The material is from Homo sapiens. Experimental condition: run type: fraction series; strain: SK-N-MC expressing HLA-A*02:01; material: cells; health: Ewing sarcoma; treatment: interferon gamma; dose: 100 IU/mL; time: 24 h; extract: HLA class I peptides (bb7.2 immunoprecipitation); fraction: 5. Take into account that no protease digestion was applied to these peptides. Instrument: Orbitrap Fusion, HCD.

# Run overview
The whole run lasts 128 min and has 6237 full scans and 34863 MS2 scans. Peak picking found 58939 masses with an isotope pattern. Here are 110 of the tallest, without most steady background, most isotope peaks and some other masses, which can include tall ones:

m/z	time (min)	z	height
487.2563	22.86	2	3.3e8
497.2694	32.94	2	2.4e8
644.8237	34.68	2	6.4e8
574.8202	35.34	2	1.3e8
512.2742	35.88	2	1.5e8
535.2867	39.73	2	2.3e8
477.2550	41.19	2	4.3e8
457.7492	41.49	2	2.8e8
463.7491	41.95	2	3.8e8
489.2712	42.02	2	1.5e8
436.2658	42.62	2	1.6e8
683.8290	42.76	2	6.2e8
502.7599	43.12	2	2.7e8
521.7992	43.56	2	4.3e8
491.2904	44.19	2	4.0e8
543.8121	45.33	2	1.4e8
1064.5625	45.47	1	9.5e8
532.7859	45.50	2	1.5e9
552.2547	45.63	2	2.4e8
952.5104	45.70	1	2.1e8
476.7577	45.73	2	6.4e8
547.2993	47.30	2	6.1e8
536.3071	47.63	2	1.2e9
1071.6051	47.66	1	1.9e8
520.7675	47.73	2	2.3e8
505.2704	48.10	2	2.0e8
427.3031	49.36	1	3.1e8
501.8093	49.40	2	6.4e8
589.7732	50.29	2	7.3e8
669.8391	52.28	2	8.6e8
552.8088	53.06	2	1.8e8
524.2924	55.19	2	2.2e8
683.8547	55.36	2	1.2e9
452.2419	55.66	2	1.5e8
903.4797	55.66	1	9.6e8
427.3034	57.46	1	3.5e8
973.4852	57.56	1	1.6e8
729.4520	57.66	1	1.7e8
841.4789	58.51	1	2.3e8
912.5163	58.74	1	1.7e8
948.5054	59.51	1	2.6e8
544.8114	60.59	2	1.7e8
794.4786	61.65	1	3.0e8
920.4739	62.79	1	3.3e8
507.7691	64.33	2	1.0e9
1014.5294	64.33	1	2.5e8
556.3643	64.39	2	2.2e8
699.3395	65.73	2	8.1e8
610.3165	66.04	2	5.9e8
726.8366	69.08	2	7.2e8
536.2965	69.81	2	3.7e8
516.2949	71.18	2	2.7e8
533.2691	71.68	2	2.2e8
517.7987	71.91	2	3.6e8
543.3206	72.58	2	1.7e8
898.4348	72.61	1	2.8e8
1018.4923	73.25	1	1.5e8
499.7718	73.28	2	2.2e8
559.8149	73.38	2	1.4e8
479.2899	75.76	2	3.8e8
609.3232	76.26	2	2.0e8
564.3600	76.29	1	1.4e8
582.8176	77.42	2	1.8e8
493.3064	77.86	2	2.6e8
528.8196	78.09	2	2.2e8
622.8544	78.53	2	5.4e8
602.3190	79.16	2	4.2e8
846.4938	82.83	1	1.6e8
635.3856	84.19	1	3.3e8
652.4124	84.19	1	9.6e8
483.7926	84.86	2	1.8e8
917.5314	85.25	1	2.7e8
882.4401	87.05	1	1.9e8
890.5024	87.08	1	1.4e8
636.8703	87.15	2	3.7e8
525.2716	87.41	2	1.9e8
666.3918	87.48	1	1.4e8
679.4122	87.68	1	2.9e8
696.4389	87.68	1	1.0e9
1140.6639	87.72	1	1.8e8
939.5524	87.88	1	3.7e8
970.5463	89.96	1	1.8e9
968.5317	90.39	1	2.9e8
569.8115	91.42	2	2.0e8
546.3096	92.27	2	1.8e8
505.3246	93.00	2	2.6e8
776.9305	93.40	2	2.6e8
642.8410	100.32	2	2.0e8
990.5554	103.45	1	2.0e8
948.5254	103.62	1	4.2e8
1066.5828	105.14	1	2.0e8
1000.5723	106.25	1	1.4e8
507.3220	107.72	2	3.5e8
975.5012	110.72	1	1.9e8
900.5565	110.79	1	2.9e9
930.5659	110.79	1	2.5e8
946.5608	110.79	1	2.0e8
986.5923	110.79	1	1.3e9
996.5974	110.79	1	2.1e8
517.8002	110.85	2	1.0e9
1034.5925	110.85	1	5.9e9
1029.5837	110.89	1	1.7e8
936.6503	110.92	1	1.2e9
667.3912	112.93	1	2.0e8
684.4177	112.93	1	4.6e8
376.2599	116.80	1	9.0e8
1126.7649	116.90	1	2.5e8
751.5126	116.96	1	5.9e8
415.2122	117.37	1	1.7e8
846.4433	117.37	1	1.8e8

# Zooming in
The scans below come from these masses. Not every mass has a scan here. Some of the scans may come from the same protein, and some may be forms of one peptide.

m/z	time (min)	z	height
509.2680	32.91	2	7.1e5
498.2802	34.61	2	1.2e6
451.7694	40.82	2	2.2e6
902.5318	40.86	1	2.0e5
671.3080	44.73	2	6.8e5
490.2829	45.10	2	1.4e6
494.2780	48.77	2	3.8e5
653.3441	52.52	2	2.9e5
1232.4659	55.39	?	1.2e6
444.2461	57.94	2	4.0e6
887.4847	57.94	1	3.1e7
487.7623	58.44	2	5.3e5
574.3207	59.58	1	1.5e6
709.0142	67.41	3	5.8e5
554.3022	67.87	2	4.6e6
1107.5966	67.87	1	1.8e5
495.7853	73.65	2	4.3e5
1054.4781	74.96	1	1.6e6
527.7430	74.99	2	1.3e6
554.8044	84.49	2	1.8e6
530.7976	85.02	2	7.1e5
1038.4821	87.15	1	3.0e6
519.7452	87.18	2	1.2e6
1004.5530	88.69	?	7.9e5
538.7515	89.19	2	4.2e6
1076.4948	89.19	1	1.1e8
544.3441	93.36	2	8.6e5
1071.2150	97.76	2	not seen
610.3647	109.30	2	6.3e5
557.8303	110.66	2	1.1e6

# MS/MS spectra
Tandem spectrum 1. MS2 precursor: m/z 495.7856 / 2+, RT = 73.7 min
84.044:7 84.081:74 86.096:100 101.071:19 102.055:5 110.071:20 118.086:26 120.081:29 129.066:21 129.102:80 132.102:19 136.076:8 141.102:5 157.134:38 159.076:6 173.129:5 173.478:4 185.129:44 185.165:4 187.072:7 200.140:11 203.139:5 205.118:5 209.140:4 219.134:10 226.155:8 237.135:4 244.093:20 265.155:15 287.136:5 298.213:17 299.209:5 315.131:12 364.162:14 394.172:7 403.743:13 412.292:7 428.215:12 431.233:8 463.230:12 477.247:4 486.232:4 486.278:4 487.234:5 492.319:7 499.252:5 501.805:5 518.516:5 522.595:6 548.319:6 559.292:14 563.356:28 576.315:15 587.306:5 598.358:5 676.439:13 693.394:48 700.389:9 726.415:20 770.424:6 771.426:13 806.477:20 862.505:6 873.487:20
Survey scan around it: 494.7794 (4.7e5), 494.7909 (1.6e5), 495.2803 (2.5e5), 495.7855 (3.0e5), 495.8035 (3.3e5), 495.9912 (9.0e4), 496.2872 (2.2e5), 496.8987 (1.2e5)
Top hit: GADALAKVFV
Chance of being right: 99%
Next best: none found
Source protein: Striatin-4 (STRN4, Q9NRL3) (or a close relative)
Marked peaks: 84.081: immonium K-NH3, 86.096: immonium L/I, 101.071: a2, 118.086: y1, 120.081: immonium F, 129.066: b2, 244.093: b3, 265.155: y2, 287.136: a4, 299.209: internal AKV, 315.131: b4, 412.292: internal LAKV, 428.215: b5, 492.319: y4, 499.252: b6, 563.356: y5, 676.439: y6, 726.415: b8, 862.505: y8, 873.487: b9

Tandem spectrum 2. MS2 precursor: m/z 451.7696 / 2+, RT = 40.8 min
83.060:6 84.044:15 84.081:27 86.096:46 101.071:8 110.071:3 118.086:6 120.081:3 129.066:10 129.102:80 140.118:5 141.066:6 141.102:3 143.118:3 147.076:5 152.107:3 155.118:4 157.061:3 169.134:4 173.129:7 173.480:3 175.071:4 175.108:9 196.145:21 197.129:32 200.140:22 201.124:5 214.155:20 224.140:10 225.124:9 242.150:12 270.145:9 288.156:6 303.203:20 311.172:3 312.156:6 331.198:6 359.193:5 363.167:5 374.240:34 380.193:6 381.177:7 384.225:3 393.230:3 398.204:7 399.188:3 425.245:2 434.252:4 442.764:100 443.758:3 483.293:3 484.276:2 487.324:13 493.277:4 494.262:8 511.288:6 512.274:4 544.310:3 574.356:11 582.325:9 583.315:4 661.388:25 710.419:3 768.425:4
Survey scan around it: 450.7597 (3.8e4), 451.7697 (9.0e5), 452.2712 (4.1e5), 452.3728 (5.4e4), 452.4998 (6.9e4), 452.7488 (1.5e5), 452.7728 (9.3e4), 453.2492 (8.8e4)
Top hit: QLSSIAKGV
Chance of being right: 99%
Next best: none found
Source protein: Zinc finger protein ZFPM2 (ZFPM2, Q8WW38)
Marked peaks: 84.044: immonium Q-NH3, 84.081: immonium K-NH3, 86.096: immonium L/I, 101.071: a1, 118.086: y1, 147.076: internal SS-CO, 157.061: internal SS-H2O, 173.129: internal LS-CO, 175.071: internal SS, 175.108: y2, 200.140: internal AK, 201.124: internal LS, 214.155: a2, 224.140: b2-H2O, 225.124: b2-NH3, 242.150: b2, 270.145: internal LSS-H2O, 288.156: internal LSS, 303.203: y3, 311.172: b3-H2O, 312.156: b3-NH3, 331.198: y7 2+, 359.193: internal SSIA, 374.240: y4, 384.225: b8-H2O 2+, 393.230: b8 2+, 398.204: b4-H2O, 399.188: b4-NH3, 442.764: prec-H2O 2+, 487.324: y5, 511.288: b5-H2O, 512.274: b5-NH3, 574.356: y6, 582.325: b6-H2O, 583.315: b6-NH3, 661.388: y7, 710.419: b7-H2O, 768.425: b8-NH3

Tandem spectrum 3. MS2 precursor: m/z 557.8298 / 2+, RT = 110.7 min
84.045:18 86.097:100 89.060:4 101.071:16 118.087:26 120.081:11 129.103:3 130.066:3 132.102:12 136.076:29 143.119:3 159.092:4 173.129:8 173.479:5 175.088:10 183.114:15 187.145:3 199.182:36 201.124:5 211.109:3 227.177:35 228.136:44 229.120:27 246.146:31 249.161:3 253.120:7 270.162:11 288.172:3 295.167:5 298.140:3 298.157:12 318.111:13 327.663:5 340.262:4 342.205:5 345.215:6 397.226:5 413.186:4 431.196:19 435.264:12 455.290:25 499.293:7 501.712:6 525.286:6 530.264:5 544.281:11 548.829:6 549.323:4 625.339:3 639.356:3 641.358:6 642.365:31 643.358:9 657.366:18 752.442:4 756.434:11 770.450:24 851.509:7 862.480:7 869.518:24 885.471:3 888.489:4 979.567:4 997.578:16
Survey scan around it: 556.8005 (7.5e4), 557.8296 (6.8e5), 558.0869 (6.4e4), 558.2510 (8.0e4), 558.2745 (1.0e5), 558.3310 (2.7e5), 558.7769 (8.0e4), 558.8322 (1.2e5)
Top hit: not identified

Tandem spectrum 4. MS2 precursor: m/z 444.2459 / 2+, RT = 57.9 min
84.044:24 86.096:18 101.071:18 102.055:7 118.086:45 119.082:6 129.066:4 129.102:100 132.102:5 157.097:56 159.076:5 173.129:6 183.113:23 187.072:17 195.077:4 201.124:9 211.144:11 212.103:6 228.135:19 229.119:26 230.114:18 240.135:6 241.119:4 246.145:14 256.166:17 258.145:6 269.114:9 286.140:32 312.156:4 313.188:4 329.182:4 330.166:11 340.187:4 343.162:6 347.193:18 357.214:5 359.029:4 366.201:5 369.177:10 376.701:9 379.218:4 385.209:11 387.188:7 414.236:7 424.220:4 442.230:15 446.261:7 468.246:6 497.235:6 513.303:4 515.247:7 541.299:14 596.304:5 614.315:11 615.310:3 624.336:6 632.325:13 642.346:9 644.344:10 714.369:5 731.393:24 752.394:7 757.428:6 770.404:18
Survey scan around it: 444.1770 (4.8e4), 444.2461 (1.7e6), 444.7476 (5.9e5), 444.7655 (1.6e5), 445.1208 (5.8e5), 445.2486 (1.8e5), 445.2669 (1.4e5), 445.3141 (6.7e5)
Top hit: GVVGEVTQV
Chance of being right: 99%
Next best: none found
Source protein: Protein mono-ADP-ribosyltransferase PARP12 (PARP12, Q9H0J9)
Marked peaks: 84.044: immonium E-H2O, 101.071: immonium Q, 102.055: immonium E, 118.086: y1, 129.102: a2, 157.097: b2, 159.076: internal GE-CO, 173.129: internal VT-CO, 183.113: internal VT-H2O, 187.072: internal GE, 201.124: internal VT, 212.103: internal TQ-H2O, 228.135: y2-H2O, 229.119: y2-NH3, 230.114: internal TQ, 246.145: y2, 256.166: b3, 286.140: internal VGE, 313.188: b4, 329.182: y3-H2O, 330.166: y3-NH3, 347.193: y3, 385.209: internal VVGE, 387.188: internal GEVT, 414.236: a5, 424.220: b5-H2O, 442.230: b5, 446.261: y4, 513.303: a6, 541.299: b6, 614.315: y6-H2O, 624.336: b7-H2O, 632.325: y6, 642.346: b7, 714.369: y7-NH3, 731.393: y7, 752.394: b8-H2O, 770.404: b8

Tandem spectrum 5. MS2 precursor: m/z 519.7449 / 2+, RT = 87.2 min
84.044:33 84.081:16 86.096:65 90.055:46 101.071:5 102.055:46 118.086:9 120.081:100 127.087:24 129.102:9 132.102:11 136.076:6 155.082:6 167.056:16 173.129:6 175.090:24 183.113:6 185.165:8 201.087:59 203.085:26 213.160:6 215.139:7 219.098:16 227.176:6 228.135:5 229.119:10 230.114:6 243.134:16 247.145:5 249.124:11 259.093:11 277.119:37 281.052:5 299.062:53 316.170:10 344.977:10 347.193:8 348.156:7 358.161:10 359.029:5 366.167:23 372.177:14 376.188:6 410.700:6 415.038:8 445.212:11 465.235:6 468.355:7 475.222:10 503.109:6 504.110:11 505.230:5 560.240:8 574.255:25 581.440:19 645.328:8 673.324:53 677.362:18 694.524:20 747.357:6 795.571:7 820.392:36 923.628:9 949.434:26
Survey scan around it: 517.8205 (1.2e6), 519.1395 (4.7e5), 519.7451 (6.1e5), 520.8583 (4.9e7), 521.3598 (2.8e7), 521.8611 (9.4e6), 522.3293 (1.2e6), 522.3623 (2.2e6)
Top hit: AMIEEVFEA
Chance of being right: 99%
Next best: none found
Source protein: ADP-ribose glycohydrolase OARD1 (OARD1, Q9Y530)
Marked peaks: 84.044: immonium E-H2O, 86.096: immonium L/I, 90.055: y1, 102.055: immonium E, 120.081: immonium F, 175.090: a2, 201.087: y2-H2O, 203.085: b2, 215.139: internal IE-CO, 219.098: y2, 229.119: internal EV, 243.134: internal IE, 247.145: internal VF, 249.124: internal FE-CO, 259.093: internal EE, 277.119: internal FE, 316.170: b3, 348.156: y3-H2O, 358.161: internal EEV, 366.167: y3, 372.177: internal IEE, 376.188: internal EVF, 445.212: b4, 465.235: y4, 505.230: internal EEVF, 574.255: b5, 645.328: a6, 673.324: b6, 820.392: b7, 949.434: b8

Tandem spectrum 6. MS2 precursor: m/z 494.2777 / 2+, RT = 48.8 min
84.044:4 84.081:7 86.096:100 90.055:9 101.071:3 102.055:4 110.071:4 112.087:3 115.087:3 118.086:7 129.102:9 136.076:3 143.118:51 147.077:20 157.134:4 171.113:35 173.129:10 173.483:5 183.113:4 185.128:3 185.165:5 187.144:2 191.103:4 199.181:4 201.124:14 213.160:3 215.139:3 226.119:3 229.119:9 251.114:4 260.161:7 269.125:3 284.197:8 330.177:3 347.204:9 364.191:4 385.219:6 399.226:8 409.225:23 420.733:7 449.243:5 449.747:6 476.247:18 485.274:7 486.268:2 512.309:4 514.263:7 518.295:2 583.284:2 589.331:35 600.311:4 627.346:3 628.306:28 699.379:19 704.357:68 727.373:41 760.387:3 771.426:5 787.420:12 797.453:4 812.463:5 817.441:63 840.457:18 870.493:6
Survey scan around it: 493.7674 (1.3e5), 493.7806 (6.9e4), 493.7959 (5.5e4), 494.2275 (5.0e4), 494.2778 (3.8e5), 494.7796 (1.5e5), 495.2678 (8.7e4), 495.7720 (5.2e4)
Top hit: AVIDIERTA
Chance of being right: 99%
Next best: none found
Source protein: Fibroblast growth factor receptor substrate 2 (FRS2, Q8WU20)
Marked peaks: 84.044: immonium E-H2O, 86.096: immonium L/I, 90.055: y1, 102.055: immonium E, 112.087: immonium R-NH3, 143.118: a2, 171.113: b2, 185.165: internal VI-CO, 191.103: y2, 201.124: internal ID-CO, 213.160: internal VI, 229.119: internal ID, 284.197: b3, 330.177: y3-NH3, 347.204: y3, 399.226: b4, 409.225: y7 2+, 476.247: y4, 485.274: prec-H2O 2+, 512.309: b5, 514.263: internal DIER, 589.331: y5, 704.357: y6, 797.453: b7, 817.441: y7

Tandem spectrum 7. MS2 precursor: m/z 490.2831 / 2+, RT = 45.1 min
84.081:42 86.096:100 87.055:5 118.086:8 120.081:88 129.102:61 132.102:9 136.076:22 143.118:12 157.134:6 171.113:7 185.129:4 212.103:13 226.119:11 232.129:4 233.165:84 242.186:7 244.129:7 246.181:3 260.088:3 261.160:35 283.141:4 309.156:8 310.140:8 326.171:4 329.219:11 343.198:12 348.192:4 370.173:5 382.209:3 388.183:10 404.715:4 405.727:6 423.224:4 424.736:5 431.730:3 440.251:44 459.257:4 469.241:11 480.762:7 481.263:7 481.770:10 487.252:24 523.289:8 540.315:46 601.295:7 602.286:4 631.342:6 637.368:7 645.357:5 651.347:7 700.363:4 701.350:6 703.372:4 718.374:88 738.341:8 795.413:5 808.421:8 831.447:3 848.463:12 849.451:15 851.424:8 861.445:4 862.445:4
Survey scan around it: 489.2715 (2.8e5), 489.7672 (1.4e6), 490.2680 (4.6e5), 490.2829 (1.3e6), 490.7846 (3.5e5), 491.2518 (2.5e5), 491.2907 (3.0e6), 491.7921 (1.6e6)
Top hit: KLSPNPPNL
Chance of being right: 99%
Next best: none found
Source protein: SWI/SNF-related matrix-associated actin-dependent regulator of chromatin subfamily A member 4 (SMARCA4, P51532)
Marked peaks: 84.081: immonium K-NH3, 86.096: immonium L/I, 87.055: immonium N, 132.102: y1, 242.186: b2, 309.156: internal PNP, 326.171: y3-NH3, 329.219: b3, 343.198: y3, 423.224: y4-NH3, 424.736: b8 2+, 440.251: y4, 481.770: prec-NH3 2+, 523.289: b5-NH3, 540.315: b5, 637.368: b6, 651.347: y6, 848.463: b8
Likely interfering peptide: FISGDKVNV/2 at m/z 489.77, with 118.086: y1, 232.129: y2, 261.160: b2, 348.192: b3, 631.342: y6, 718.374: y7, 861.445: b8

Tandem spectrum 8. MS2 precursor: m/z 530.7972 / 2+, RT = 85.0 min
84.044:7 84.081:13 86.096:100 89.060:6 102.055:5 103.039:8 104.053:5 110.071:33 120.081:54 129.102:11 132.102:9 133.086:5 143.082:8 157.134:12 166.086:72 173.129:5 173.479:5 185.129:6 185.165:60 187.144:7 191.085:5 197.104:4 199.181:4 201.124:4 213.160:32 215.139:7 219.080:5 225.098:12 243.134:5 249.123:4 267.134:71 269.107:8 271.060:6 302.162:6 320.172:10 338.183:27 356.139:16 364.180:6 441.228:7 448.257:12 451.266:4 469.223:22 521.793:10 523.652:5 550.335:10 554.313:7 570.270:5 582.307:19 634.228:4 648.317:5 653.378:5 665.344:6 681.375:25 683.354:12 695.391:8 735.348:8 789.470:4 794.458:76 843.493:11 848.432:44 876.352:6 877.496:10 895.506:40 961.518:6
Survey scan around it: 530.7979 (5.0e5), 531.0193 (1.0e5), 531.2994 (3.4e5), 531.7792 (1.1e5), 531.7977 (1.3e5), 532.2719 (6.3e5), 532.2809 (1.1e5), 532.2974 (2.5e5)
Top hit: VLLSHMITF
Chance of being right: 99%
Next best: none found
Source protein: Phosphoinositide 3-kinase regulatory subunit 4 (PIK3R4, Q99570)
Marked peaks: 86.096: immonium L/I, 104.053: immonium M, 110.071: immonium H, 120.081: immonium F, 166.086: y1, 173.129: internal LS-CO, 185.165: a2, 187.144: internal IT-CO, 197.104: internal SH-CO, 201.124: internal LS, 213.160: b2, 215.139: internal IT, 225.098: internal SH, 249.123: y2-H2O, 267.134: y2, 269.107: internal HM, 320.172: internal LSH-H2O, 338.183: internal LSH, 356.139: internal SHM, 448.257: b8 2+, 451.266: internal LLSH, 469.223: internal LSHM, 521.793: prec-H2O 2+, 550.335: b5, 648.317: y5, 653.378: a6, 681.375: b6, 735.348: y6, 794.458: b7, 848.432: y7, 877.496: b8-H2O, 895.506: b8, 961.518: y8

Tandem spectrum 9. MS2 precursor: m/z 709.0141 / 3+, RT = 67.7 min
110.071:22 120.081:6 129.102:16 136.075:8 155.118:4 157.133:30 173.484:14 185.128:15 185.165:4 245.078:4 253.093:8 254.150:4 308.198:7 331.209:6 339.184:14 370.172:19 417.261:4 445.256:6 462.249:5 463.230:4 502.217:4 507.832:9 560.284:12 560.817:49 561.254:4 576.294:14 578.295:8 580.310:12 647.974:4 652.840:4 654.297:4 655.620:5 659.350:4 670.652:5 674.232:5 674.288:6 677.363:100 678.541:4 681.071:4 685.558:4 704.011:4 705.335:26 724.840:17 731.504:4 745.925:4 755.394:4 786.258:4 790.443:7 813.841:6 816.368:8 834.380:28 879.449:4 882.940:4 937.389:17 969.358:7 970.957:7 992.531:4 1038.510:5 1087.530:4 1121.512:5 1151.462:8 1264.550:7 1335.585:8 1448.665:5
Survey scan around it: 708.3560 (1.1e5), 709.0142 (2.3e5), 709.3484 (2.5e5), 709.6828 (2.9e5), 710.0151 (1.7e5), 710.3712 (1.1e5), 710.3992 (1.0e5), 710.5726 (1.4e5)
Top hit: no peptide assigned

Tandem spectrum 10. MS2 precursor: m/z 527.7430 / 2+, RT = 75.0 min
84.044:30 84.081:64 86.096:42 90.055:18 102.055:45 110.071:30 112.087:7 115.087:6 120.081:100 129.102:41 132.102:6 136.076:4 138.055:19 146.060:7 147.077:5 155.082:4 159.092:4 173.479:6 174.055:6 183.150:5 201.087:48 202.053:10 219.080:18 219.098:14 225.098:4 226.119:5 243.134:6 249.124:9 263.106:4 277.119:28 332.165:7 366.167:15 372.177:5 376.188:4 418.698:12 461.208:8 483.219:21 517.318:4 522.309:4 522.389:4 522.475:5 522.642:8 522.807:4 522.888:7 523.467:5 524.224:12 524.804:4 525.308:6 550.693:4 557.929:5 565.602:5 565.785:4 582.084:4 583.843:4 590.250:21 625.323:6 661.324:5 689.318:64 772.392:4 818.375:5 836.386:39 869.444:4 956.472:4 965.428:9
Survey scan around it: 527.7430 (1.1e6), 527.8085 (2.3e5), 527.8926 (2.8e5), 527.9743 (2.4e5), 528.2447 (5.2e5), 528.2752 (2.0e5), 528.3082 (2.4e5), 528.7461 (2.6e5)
Relative to scan 5, the neutral mass is about 16.00 Da heavier. The peaks in common include scan 5's y1, y2 and y3. Shifted by that mass: scan 5's b2 to 219.080, b3 to 332.165, b4 to 461.208, b5 to 590.250, b6 to 689.318.
Top hit: AM(ox)IEEVFEA
Chance of being right: 99%
Next best: none found
Source protein: ADP-ribose glycohydrolase OARD1 (OARD1, Q9Y530)
Marked peaks: 84.044: immonium E-H2O, 86.096: immonium L/I, 90.055: y1, 102.055: immonium E, 120.081: immonium F, 155.082: b2-CH4SO, 201.087: y2-H2O, 219.080: b2, 219.098: y2, 243.134: internal IE, 249.124: internal FE-CO, 277.119: internal FE, 332.165: b3, 366.167: y3, 372.177: internal IEE, 376.188: internal EVF, 461.208: b4, 590.250: b5, 625.323: b6-CH4SO, 661.324: a6, 689.318: b6, 772.392: b7-CH4SO, 818.375: b7-H2O, 836.386: b7, 965.428: b8

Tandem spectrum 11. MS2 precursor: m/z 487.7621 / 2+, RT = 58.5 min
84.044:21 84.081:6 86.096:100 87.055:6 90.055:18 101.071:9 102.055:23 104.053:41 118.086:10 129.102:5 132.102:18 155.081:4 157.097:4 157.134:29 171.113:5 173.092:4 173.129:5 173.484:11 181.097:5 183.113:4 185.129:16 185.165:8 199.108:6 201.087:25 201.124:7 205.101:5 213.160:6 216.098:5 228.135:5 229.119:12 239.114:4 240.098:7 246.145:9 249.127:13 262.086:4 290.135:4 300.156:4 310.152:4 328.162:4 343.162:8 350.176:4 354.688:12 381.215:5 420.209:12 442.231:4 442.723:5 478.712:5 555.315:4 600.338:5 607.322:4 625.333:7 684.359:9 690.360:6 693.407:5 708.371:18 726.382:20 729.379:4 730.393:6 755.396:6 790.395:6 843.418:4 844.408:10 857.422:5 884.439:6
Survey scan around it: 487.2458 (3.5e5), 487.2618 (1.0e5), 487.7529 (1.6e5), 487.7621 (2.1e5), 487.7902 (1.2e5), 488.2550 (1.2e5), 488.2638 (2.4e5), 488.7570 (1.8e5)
Top hit: ALTSQVENI
Chance of being right: 65%
Next best: other (prob. 35%)
Source protein: Retinoic acid-induced protein 1 (RAI1, Q7Z5J4), if the peptide is right
Marked peaks: 84.044: immonium E-H2O, 86.096: immonium L/I, 87.055: immonium N, 101.071: immonium Q, 102.055: immonium E, 132.102: y1, 157.134: a2, 185.129: b2, 228.135: y2-H2O, 229.119: y2-NH3, 246.145: y2, 343.162: internal VEN, 600.338: b6, 729.379: b7, 790.395: y7, 843.418: b8
Likely interfering peptide: VLNDLEAEA/2 at m/z 487.25, with 90.055: y1, 213.160: b2, 290.135: y3, 442.231: b4, 555.315: b5, 684.359: b6, 755.396: b7, 884.439: b8

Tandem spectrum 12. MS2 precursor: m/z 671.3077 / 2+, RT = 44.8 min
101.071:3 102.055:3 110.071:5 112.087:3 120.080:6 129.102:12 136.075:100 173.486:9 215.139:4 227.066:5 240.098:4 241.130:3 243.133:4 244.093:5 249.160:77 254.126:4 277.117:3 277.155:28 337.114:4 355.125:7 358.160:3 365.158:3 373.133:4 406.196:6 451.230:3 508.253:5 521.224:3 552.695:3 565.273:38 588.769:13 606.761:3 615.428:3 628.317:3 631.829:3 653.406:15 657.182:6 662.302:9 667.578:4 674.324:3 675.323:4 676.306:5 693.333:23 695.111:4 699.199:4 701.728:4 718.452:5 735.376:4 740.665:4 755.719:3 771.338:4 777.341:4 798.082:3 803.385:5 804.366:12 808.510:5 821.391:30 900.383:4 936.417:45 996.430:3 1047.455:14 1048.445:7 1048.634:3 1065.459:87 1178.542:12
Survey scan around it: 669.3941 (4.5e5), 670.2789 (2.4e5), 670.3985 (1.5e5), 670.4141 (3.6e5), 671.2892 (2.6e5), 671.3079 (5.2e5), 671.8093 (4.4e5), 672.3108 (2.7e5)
Top hit: YLEDQQGGREF
Chance of being right: 99%
Next best: none found
Source protein: Squalene synthase (FDFT1, P37268)
Marked peaks: 101.071: immonium Q, 102.055: immonium E, 112.087: immonium R-NH3, 120.080: immonium F, 136.075: immonium Y, 215.139: internal LE-CO, 243.133: internal LE, 244.093: internal DQ, 249.160: a2, 277.117: y2-H2O, 277.155: b2, 355.125: internal EDQ-H2O, 358.160: internal LED, 373.133: internal EDQ, 406.196: b3, 451.230: y3, 508.253: y4, 521.224: b4, 565.273: y5, 588.769: b10 2+, 662.302: prec-H2O 2+, 675.323: y6-H2O, 676.306: y6-NH3, 693.333: y6, 777.341: b6, 803.385: y7-H2O, 804.366: y7-NH3, 821.391: y7, 936.417: y8, 1047.455: y9-H2O, 1065.459: y9, 1178.542: y10

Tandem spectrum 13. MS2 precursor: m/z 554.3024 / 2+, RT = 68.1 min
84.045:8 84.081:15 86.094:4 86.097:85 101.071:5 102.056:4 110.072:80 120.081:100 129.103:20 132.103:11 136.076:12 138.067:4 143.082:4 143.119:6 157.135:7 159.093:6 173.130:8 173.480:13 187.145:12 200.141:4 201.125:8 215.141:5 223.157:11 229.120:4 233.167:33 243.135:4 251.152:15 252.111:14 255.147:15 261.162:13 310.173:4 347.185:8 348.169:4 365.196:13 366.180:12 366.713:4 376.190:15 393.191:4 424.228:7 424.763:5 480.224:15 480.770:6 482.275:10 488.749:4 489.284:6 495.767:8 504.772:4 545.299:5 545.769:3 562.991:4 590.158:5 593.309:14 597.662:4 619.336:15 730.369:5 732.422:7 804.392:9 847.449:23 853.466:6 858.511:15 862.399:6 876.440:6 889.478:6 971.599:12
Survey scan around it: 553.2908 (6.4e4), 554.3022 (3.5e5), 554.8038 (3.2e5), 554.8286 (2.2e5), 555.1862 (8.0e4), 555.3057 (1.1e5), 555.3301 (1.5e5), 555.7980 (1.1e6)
Top hit: FLDIHNIHV
Chance of being right: 99%
Next best: none found
Source protein: Myotubularin (MTM1, Q13496) (or a close relative)
Marked peaks: 86.097: immonium L/I, 110.072: immonium H, 120.081: immonium F, 201.125: internal LD-CO, 223.157: internal IH-CO, 229.120: internal LD, 233.167: a2, 251.152: internal IH, 252.111: internal HN, 255.147: y2, 261.162: b2, 310.173: y5 2+, 365.196: internal IHN, 366.180: internal DIH, 366.713: y6 2+, 376.190: b3, 424.228: y7 2+, 480.224: internal DIHN, 480.770: y8 2+, 482.275: y4, 495.767: b8 2+, 545.299: prec-H2O 2+, 619.336: y5, 732.422: y6, 847.449: y7, 853.466: b7

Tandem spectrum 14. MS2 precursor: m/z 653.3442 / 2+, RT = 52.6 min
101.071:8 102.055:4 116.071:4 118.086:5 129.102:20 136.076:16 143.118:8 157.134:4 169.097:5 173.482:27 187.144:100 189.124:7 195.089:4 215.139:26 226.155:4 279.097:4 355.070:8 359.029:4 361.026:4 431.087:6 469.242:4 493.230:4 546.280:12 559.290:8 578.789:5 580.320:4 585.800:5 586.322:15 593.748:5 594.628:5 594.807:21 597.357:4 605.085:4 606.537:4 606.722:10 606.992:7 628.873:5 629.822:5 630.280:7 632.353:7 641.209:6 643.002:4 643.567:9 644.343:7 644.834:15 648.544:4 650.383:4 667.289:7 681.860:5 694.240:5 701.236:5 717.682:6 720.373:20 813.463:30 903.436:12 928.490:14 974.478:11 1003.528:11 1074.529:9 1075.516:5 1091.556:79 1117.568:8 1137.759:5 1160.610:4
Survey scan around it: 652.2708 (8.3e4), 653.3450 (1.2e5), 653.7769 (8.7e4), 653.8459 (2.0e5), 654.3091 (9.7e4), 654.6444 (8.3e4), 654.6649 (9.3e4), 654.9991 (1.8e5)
Top hit: TIYDARPSVNAV
Chance of being right: 99%
Next best: none found
Source protein: Myotubularin (MTM1, Q13496)
Marked peaks: 118.086: y1, 136.076: immonium Y, 187.144: a2, 189.124: y2, 215.139: b2, 279.097: internal YD, 469.242: internal PSVNA, 493.230: b4, 546.280: y10 2+, 559.290: b10 2+, 585.800: b11-H2O 2+, 586.322: y6, 594.807: b11 2+, 644.343: prec-H2O 2+, 644.834: prec-NH3 2+, 720.373: b6, 813.463: y8, 928.490: y9, 1003.528: b9, 1074.529: y10-NH3, 1091.556: y10, 1117.568: b10

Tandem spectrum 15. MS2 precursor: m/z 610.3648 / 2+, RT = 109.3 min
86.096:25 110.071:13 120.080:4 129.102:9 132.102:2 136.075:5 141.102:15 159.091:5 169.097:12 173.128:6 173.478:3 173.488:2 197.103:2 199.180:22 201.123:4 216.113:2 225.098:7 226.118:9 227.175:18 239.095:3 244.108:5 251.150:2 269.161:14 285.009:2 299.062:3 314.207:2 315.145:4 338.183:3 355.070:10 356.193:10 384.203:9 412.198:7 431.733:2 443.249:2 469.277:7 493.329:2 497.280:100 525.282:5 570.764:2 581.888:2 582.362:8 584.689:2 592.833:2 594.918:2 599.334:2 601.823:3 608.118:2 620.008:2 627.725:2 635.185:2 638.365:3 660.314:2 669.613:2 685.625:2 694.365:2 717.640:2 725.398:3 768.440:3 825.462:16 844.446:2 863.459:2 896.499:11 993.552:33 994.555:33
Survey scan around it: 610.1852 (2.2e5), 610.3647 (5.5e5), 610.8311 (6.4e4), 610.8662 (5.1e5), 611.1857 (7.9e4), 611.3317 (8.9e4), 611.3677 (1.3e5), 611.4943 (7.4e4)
Top hit: LLPAGWILSHL
Chance of being right: 99%
Next best: none found
Source protein: Cytochrome c oxidase subunit 8A, mitochondrial (COX8A, P10176)
Marked peaks: 86.096: immonium L/I, 110.071: immonium H, 132.102: y1, 141.102: internal PA-CO, 159.091: immonium W, 169.097: internal PA, 173.128: internal LS-CO, 197.103: internal SH-CO, 199.180: a2, 201.123: internal LS, 216.113: internal GW-CO, 225.098: internal SH, 226.118: internal PAG, 227.175: b2, 244.108: internal GW, 251.150: y2-H2O, 269.161: y2, 314.207: internal ILS, 315.145: internal AGW, 338.183: y3-H2O, 356.193: y3, 412.198: internal PAGW, 469.277: y4, 497.280: y9 2+, 525.282: internal PAGWI, 582.362: y5, 638.365: b6, 768.440: y6, 825.462: y7, 896.499: y8, 993.552: y9, 994.555: y9 isotope

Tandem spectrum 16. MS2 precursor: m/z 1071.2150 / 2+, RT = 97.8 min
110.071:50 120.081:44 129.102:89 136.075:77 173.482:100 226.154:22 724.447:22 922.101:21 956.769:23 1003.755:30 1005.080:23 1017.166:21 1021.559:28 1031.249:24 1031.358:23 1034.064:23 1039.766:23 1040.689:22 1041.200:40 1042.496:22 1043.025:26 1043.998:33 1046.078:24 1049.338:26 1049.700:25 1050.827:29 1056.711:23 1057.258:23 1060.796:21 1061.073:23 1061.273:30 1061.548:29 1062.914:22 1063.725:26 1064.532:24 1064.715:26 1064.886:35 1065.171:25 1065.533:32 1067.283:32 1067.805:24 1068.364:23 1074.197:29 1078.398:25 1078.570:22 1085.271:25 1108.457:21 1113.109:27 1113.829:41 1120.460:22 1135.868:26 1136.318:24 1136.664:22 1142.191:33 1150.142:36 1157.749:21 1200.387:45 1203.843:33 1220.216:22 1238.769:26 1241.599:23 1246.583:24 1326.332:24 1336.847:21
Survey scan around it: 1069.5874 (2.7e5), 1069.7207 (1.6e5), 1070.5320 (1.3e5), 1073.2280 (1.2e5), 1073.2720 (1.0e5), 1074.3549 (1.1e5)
Top hit: not identified

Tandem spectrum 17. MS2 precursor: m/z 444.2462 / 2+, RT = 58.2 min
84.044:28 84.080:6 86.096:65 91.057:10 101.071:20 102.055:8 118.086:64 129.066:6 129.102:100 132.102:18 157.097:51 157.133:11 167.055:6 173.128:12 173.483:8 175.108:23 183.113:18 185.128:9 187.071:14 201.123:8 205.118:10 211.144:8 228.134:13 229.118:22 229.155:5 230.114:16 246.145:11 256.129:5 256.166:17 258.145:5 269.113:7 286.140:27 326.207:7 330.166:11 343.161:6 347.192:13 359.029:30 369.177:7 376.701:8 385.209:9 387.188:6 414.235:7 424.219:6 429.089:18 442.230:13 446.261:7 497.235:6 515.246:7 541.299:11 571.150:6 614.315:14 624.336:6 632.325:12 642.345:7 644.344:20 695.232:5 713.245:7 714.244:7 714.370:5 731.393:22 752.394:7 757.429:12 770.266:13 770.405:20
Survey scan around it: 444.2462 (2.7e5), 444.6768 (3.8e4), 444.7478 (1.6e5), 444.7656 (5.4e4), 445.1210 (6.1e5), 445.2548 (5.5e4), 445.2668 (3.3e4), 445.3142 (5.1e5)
The same precursor as scan 4 and at about the same time. The peaks in common include that scan's b7, b8, y1, y2, y3, y4, y6 and y7.
Top hit: GVVGEVTQV
Chance of being right: 99%
Next best: none found
Source protein: Protein mono-ADP-ribosyltransferase PARP12 (PARP12, Q9H0J9)
Marked peaks: 84.044: immonium E-H2O, 101.071: immonium Q, 102.055: immonium E, 118.086: y1, 129.102: a2, 157.097: b2, 173.128: internal VT-CO, 183.113: internal VT-H2O, 187.071: internal GE, 201.123: internal VT, 228.134: y2-H2O, 229.118: y2-NH3, 230.114: internal TQ, 246.145: y2, 256.166: b3, 286.140: internal VGE, 330.166: y3-NH3, 347.192: y3, 385.209: internal VVGE, 387.188: internal GEVT, 414.235: a5, 424.219: b5-H2O, 442.230: b5, 446.261: y4, 541.299: b6, 614.315: y6-H2O, 624.336: b7-H2O, 632.325: y6, 642.345: b7, 714.370: y7-NH3, 731.393: y7, 752.394: b8-H2O, 770.405: b8

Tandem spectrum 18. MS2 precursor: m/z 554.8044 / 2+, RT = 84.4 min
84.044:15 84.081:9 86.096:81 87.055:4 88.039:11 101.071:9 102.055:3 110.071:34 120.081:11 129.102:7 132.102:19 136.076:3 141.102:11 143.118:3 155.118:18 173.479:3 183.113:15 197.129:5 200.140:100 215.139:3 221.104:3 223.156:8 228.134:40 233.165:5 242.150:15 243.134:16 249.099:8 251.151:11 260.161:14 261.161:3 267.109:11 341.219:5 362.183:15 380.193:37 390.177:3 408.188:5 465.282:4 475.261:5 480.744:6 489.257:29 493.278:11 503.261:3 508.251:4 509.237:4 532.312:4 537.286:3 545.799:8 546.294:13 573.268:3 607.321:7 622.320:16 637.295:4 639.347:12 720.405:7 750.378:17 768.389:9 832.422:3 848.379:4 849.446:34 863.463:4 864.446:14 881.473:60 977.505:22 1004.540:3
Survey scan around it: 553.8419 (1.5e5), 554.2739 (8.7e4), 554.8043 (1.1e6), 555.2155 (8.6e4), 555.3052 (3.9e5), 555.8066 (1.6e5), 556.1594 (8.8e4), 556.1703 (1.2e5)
Top hit: LNIEEIHQL
Chance of being right: 85%
Next best: other (prob. 15%)
Source protein: 1-phosphatidylinositol 4,5-bisphosphate phosphodiesterase eta-1 (PLCH1, Q4KWH8)
Marked peaks: 84.044: immonium E-H2O, 86.096: immonium L/I, 87.055: immonium N, 101.071: immonium Q, 102.055: immonium E, 110.071: immonium H, 132.102: y1, 200.140: a2, 223.156: internal IH-CO, 228.134: b2, 242.150: y2-H2O, 243.134: y2-NH3, 251.151: internal IH, 260.161: y2, 341.219: b3, 380.193: y3-NH3, 480.744: b8-NH3 2+, 489.257: b8 2+, 493.278: y4-NH3, 508.251: internal EIHQ, 509.237: internal EEIH, 545.799: prec-H2O 2+, 546.294: prec-NH3 2+, 622.320: y5-NH3, 639.347: y5, 750.378: y6-H2O, 768.389: y6, 832.422: b7-NH3, 849.446: b7, 863.463: y7-H2O, 864.446: y7-NH3, 881.473: y7, 977.505: b8

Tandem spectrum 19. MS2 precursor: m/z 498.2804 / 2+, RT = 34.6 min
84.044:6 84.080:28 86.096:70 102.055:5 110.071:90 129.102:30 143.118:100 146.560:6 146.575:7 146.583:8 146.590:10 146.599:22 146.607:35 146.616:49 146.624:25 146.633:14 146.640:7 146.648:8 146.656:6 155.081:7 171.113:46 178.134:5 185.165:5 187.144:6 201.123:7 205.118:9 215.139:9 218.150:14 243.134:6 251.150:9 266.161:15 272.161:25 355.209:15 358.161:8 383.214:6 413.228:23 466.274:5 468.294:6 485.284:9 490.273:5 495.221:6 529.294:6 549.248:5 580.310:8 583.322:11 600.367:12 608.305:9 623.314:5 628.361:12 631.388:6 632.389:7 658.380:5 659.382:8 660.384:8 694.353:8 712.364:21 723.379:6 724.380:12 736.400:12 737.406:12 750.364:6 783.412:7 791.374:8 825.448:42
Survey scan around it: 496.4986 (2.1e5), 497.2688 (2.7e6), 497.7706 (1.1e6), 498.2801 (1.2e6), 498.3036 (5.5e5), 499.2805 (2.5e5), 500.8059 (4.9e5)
Top hit: AVLEDLHKA
Chance of being right: 99%
Next best: none found
Source protein: Polyamine-transporting ATPase 13A3 (ATP13A3, Q9H7F0)
Marked peaks: 84.044: immonium E-H2O, 84.080: immonium K-NH3, 86.096: immonium L/I, 102.055: immonium E, 110.071: immonium H, 143.118: a2, 171.113: b2, 201.123: y2-NH3, 215.139: internal LE-CO, 218.150: y2, 243.134: internal LE, 251.150: internal LH, 266.161: internal HK, 355.209: y3, 358.161: internal LED, 413.228: y7 2+, 468.294: y4, 495.221: internal EDLH, 583.322: y5, 694.353: y6-H2O, 712.364: y6, 825.448: y7

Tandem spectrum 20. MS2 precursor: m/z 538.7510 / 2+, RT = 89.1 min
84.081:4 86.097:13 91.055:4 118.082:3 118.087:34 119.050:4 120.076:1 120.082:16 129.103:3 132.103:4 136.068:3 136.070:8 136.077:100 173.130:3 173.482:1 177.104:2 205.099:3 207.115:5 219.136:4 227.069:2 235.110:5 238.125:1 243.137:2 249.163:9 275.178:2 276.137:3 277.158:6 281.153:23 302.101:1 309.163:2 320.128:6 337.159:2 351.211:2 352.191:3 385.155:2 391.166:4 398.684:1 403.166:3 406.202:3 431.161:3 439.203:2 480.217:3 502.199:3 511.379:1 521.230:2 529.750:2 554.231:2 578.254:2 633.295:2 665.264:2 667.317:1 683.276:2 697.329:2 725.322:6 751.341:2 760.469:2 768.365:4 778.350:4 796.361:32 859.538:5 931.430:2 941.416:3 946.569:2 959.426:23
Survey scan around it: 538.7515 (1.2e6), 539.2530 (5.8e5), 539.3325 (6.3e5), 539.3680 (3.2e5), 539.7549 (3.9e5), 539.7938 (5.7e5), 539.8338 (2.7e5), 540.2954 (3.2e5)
Top hit: YLEDGFAYV
Chance of being right: 99%
Next best: none found
Source protein: DNA primase large subunit (PRIM2, P49643)
Marked peaks: 86.097: immonium L/I, 118.087: y1, 120.082: immonium F, 136.077: immonium Y, 177.104: internal GF-CO, 205.099: internal GF, 207.115: internal AY-CO, 235.110: internal AY, 243.137: internal LE, 249.163: a2, 276.137: internal GFA, 277.158: b2, 281.153: y2, 302.101: internal EDG, 320.128: internal DGF, 352.191: y3, 391.166: internal DGFA, 406.202: b3, 439.203: internal GFAY, 521.230: b4, 529.750: prec-H2O 2+, 578.254: b5, 697.329: a6, 725.322: b6, 768.365: a7, 778.350: b7-H2O, 796.361: b7, 931.430: a8, 941.416: b8-H2O, 959.426: b8

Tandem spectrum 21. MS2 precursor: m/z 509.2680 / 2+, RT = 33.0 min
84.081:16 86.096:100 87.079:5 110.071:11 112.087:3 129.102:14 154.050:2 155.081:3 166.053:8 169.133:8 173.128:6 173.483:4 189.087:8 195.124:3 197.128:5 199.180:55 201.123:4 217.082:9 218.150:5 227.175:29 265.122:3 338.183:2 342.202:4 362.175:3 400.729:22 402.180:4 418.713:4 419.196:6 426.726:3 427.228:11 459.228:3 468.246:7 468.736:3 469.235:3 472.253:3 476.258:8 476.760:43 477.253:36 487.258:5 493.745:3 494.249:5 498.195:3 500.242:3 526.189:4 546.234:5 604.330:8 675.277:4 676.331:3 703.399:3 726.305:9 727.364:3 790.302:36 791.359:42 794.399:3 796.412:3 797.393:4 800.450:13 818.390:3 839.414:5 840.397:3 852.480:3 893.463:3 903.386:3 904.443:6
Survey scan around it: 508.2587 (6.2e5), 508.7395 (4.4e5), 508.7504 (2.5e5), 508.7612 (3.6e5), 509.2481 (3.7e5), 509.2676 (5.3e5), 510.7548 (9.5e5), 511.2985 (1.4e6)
Top hit: IIDEKGPVM(ox)
Chance of being right: 99%
Next best: none found
Source protein: Kinetochore-associated protein DSN1 homolog (DSN1, Q9H410)
Marked peaks: 84.081: immonium K-NH3, 86.096: immonium L/I, 155.081: internal GP, 166.053: y1, 169.133: internal PV-CO, 197.128: internal PV, 199.180: a2, 201.123: y2-CH4SO, 227.175: b2, 265.122: y2, 342.202: b3, 362.175: y3, 419.196: y4, 676.331: y6, 727.364: y7-CH4SO, 791.359: y7, 852.480: b8, 904.443: y8

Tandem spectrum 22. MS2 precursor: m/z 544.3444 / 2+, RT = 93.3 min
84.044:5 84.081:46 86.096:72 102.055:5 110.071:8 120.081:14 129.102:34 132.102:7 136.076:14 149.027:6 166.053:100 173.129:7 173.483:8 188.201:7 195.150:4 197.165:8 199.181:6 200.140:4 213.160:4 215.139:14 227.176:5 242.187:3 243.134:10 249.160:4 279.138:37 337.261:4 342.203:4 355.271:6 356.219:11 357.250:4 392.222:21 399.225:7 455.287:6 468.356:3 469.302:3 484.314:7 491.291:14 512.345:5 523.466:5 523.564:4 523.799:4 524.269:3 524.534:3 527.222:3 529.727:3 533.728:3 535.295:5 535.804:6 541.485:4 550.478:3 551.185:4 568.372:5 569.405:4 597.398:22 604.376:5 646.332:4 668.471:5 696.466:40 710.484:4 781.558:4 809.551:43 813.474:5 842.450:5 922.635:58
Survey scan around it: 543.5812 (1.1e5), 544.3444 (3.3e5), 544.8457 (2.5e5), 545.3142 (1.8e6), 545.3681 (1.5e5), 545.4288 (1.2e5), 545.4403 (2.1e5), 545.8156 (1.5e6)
Top hit: KLLELVLLM(ox)
Chance of being right: 99%
Next best: none found
Source protein: Protein diaphanous homolog 3 (DIAPH3, Q9NSV4)
Marked peaks: 84.044: immonium E-H2O, 84.081: immonium K-NH3, 86.096: immonium L/I, 102.055: immonium E, 166.053: y1, 199.181: internal LL-CO, 213.160: internal LV, 215.139: y2-CH4SO, 227.176: internal LL, 242.187: b2, 243.134: internal LE, 279.138: y2, 337.261: b3-H2O, 342.203: internal ELV, 355.271: b3, 356.219: internal LLE, 392.222: y3, 455.287: internal LELV, 469.302: internal LLEL, 484.314: b4, 491.291: y4, 512.345: prec-CH4SO 2+, 569.405: a5, 597.398: b5, 604.376: y5, 668.471: a6, 696.466: b6, 781.558: a7, 809.551: b7, 922.635: b8

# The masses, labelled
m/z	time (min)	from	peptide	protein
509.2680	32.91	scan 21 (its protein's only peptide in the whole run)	IIDEKGPVM(ox)	DSN1 (rests on one peptide)
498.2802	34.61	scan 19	AVLEDLHKA	ATP13A3
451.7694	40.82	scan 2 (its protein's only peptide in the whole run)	QLSSIAKGV	ZFPM2 (rests on one peptide)
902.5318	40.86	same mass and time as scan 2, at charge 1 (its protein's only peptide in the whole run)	QLSSIAKGV	ZFPM2 (rests on one peptide)
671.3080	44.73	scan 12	YLEDQQGGREF	FDFT1
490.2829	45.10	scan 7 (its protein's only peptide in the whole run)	KLSPNPPNL	SMARCA4 (rests on one peptide)
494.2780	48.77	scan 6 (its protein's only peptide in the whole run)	AVIDIERTA	FRS2 (rests on one peptide)
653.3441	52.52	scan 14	TIYDARPSVNAV	MTM1
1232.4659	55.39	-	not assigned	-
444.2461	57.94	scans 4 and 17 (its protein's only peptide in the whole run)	GVVGEVTQV	PARP12 (rests on one peptide)
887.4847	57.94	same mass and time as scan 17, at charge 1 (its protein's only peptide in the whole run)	GVVGEVTQV	PARP12 (rests on one peptide)
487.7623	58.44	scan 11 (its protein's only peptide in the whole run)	ALTSQVENI (uncertain)	RAI1, if the peptide is right (rests on one peptide)
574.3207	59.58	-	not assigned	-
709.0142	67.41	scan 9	not assigned	-
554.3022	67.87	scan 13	FLDIHNIHV	MTM1 (or a close relative)
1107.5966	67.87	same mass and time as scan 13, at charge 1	FLDIHNIHV	MTM1 (or a close relative)
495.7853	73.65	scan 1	GADALAKVFV	STRN4 (or a close relative)
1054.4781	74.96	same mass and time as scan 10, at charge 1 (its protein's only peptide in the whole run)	AM(ox)IEEVFEA	OARD1 (rests on one peptide)
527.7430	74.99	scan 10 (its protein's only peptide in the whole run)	AM(ox)IEEVFEA	OARD1 (rests on one peptide)
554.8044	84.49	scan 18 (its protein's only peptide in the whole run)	LNIEEIHQL	PLCH1 (rests on one peptide)
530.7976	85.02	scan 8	VLLSHMITF	PIK3R4
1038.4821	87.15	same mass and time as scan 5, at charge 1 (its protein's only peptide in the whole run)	AMIEEVFEA	OARD1 (rests on one peptide)
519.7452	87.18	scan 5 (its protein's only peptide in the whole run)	AMIEEVFEA	OARD1 (rests on one peptide)
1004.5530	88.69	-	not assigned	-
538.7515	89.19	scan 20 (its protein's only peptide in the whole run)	YLEDGFAYV	PRIM2 (rests on one peptide)
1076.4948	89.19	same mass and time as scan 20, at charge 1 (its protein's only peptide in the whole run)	YLEDGFAYV	PRIM2 (rests on one peptide)
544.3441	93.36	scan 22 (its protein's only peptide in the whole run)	KLLELVLLM(ox)	DIAPH3 (rests on one peptide)
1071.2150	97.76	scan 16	not assigned	-
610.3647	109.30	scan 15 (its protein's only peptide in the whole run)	LLPAGWILSHL	COX8A (rests on one peptide)
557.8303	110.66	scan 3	not assigned	-

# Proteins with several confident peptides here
- Scans 13 and 14: 2 peptides of Myotubularin (MTM1, Q13496). These scans cover residues 275-286 and 308-316 of its 603 residues. 1 of the peptides could also come from a close relative.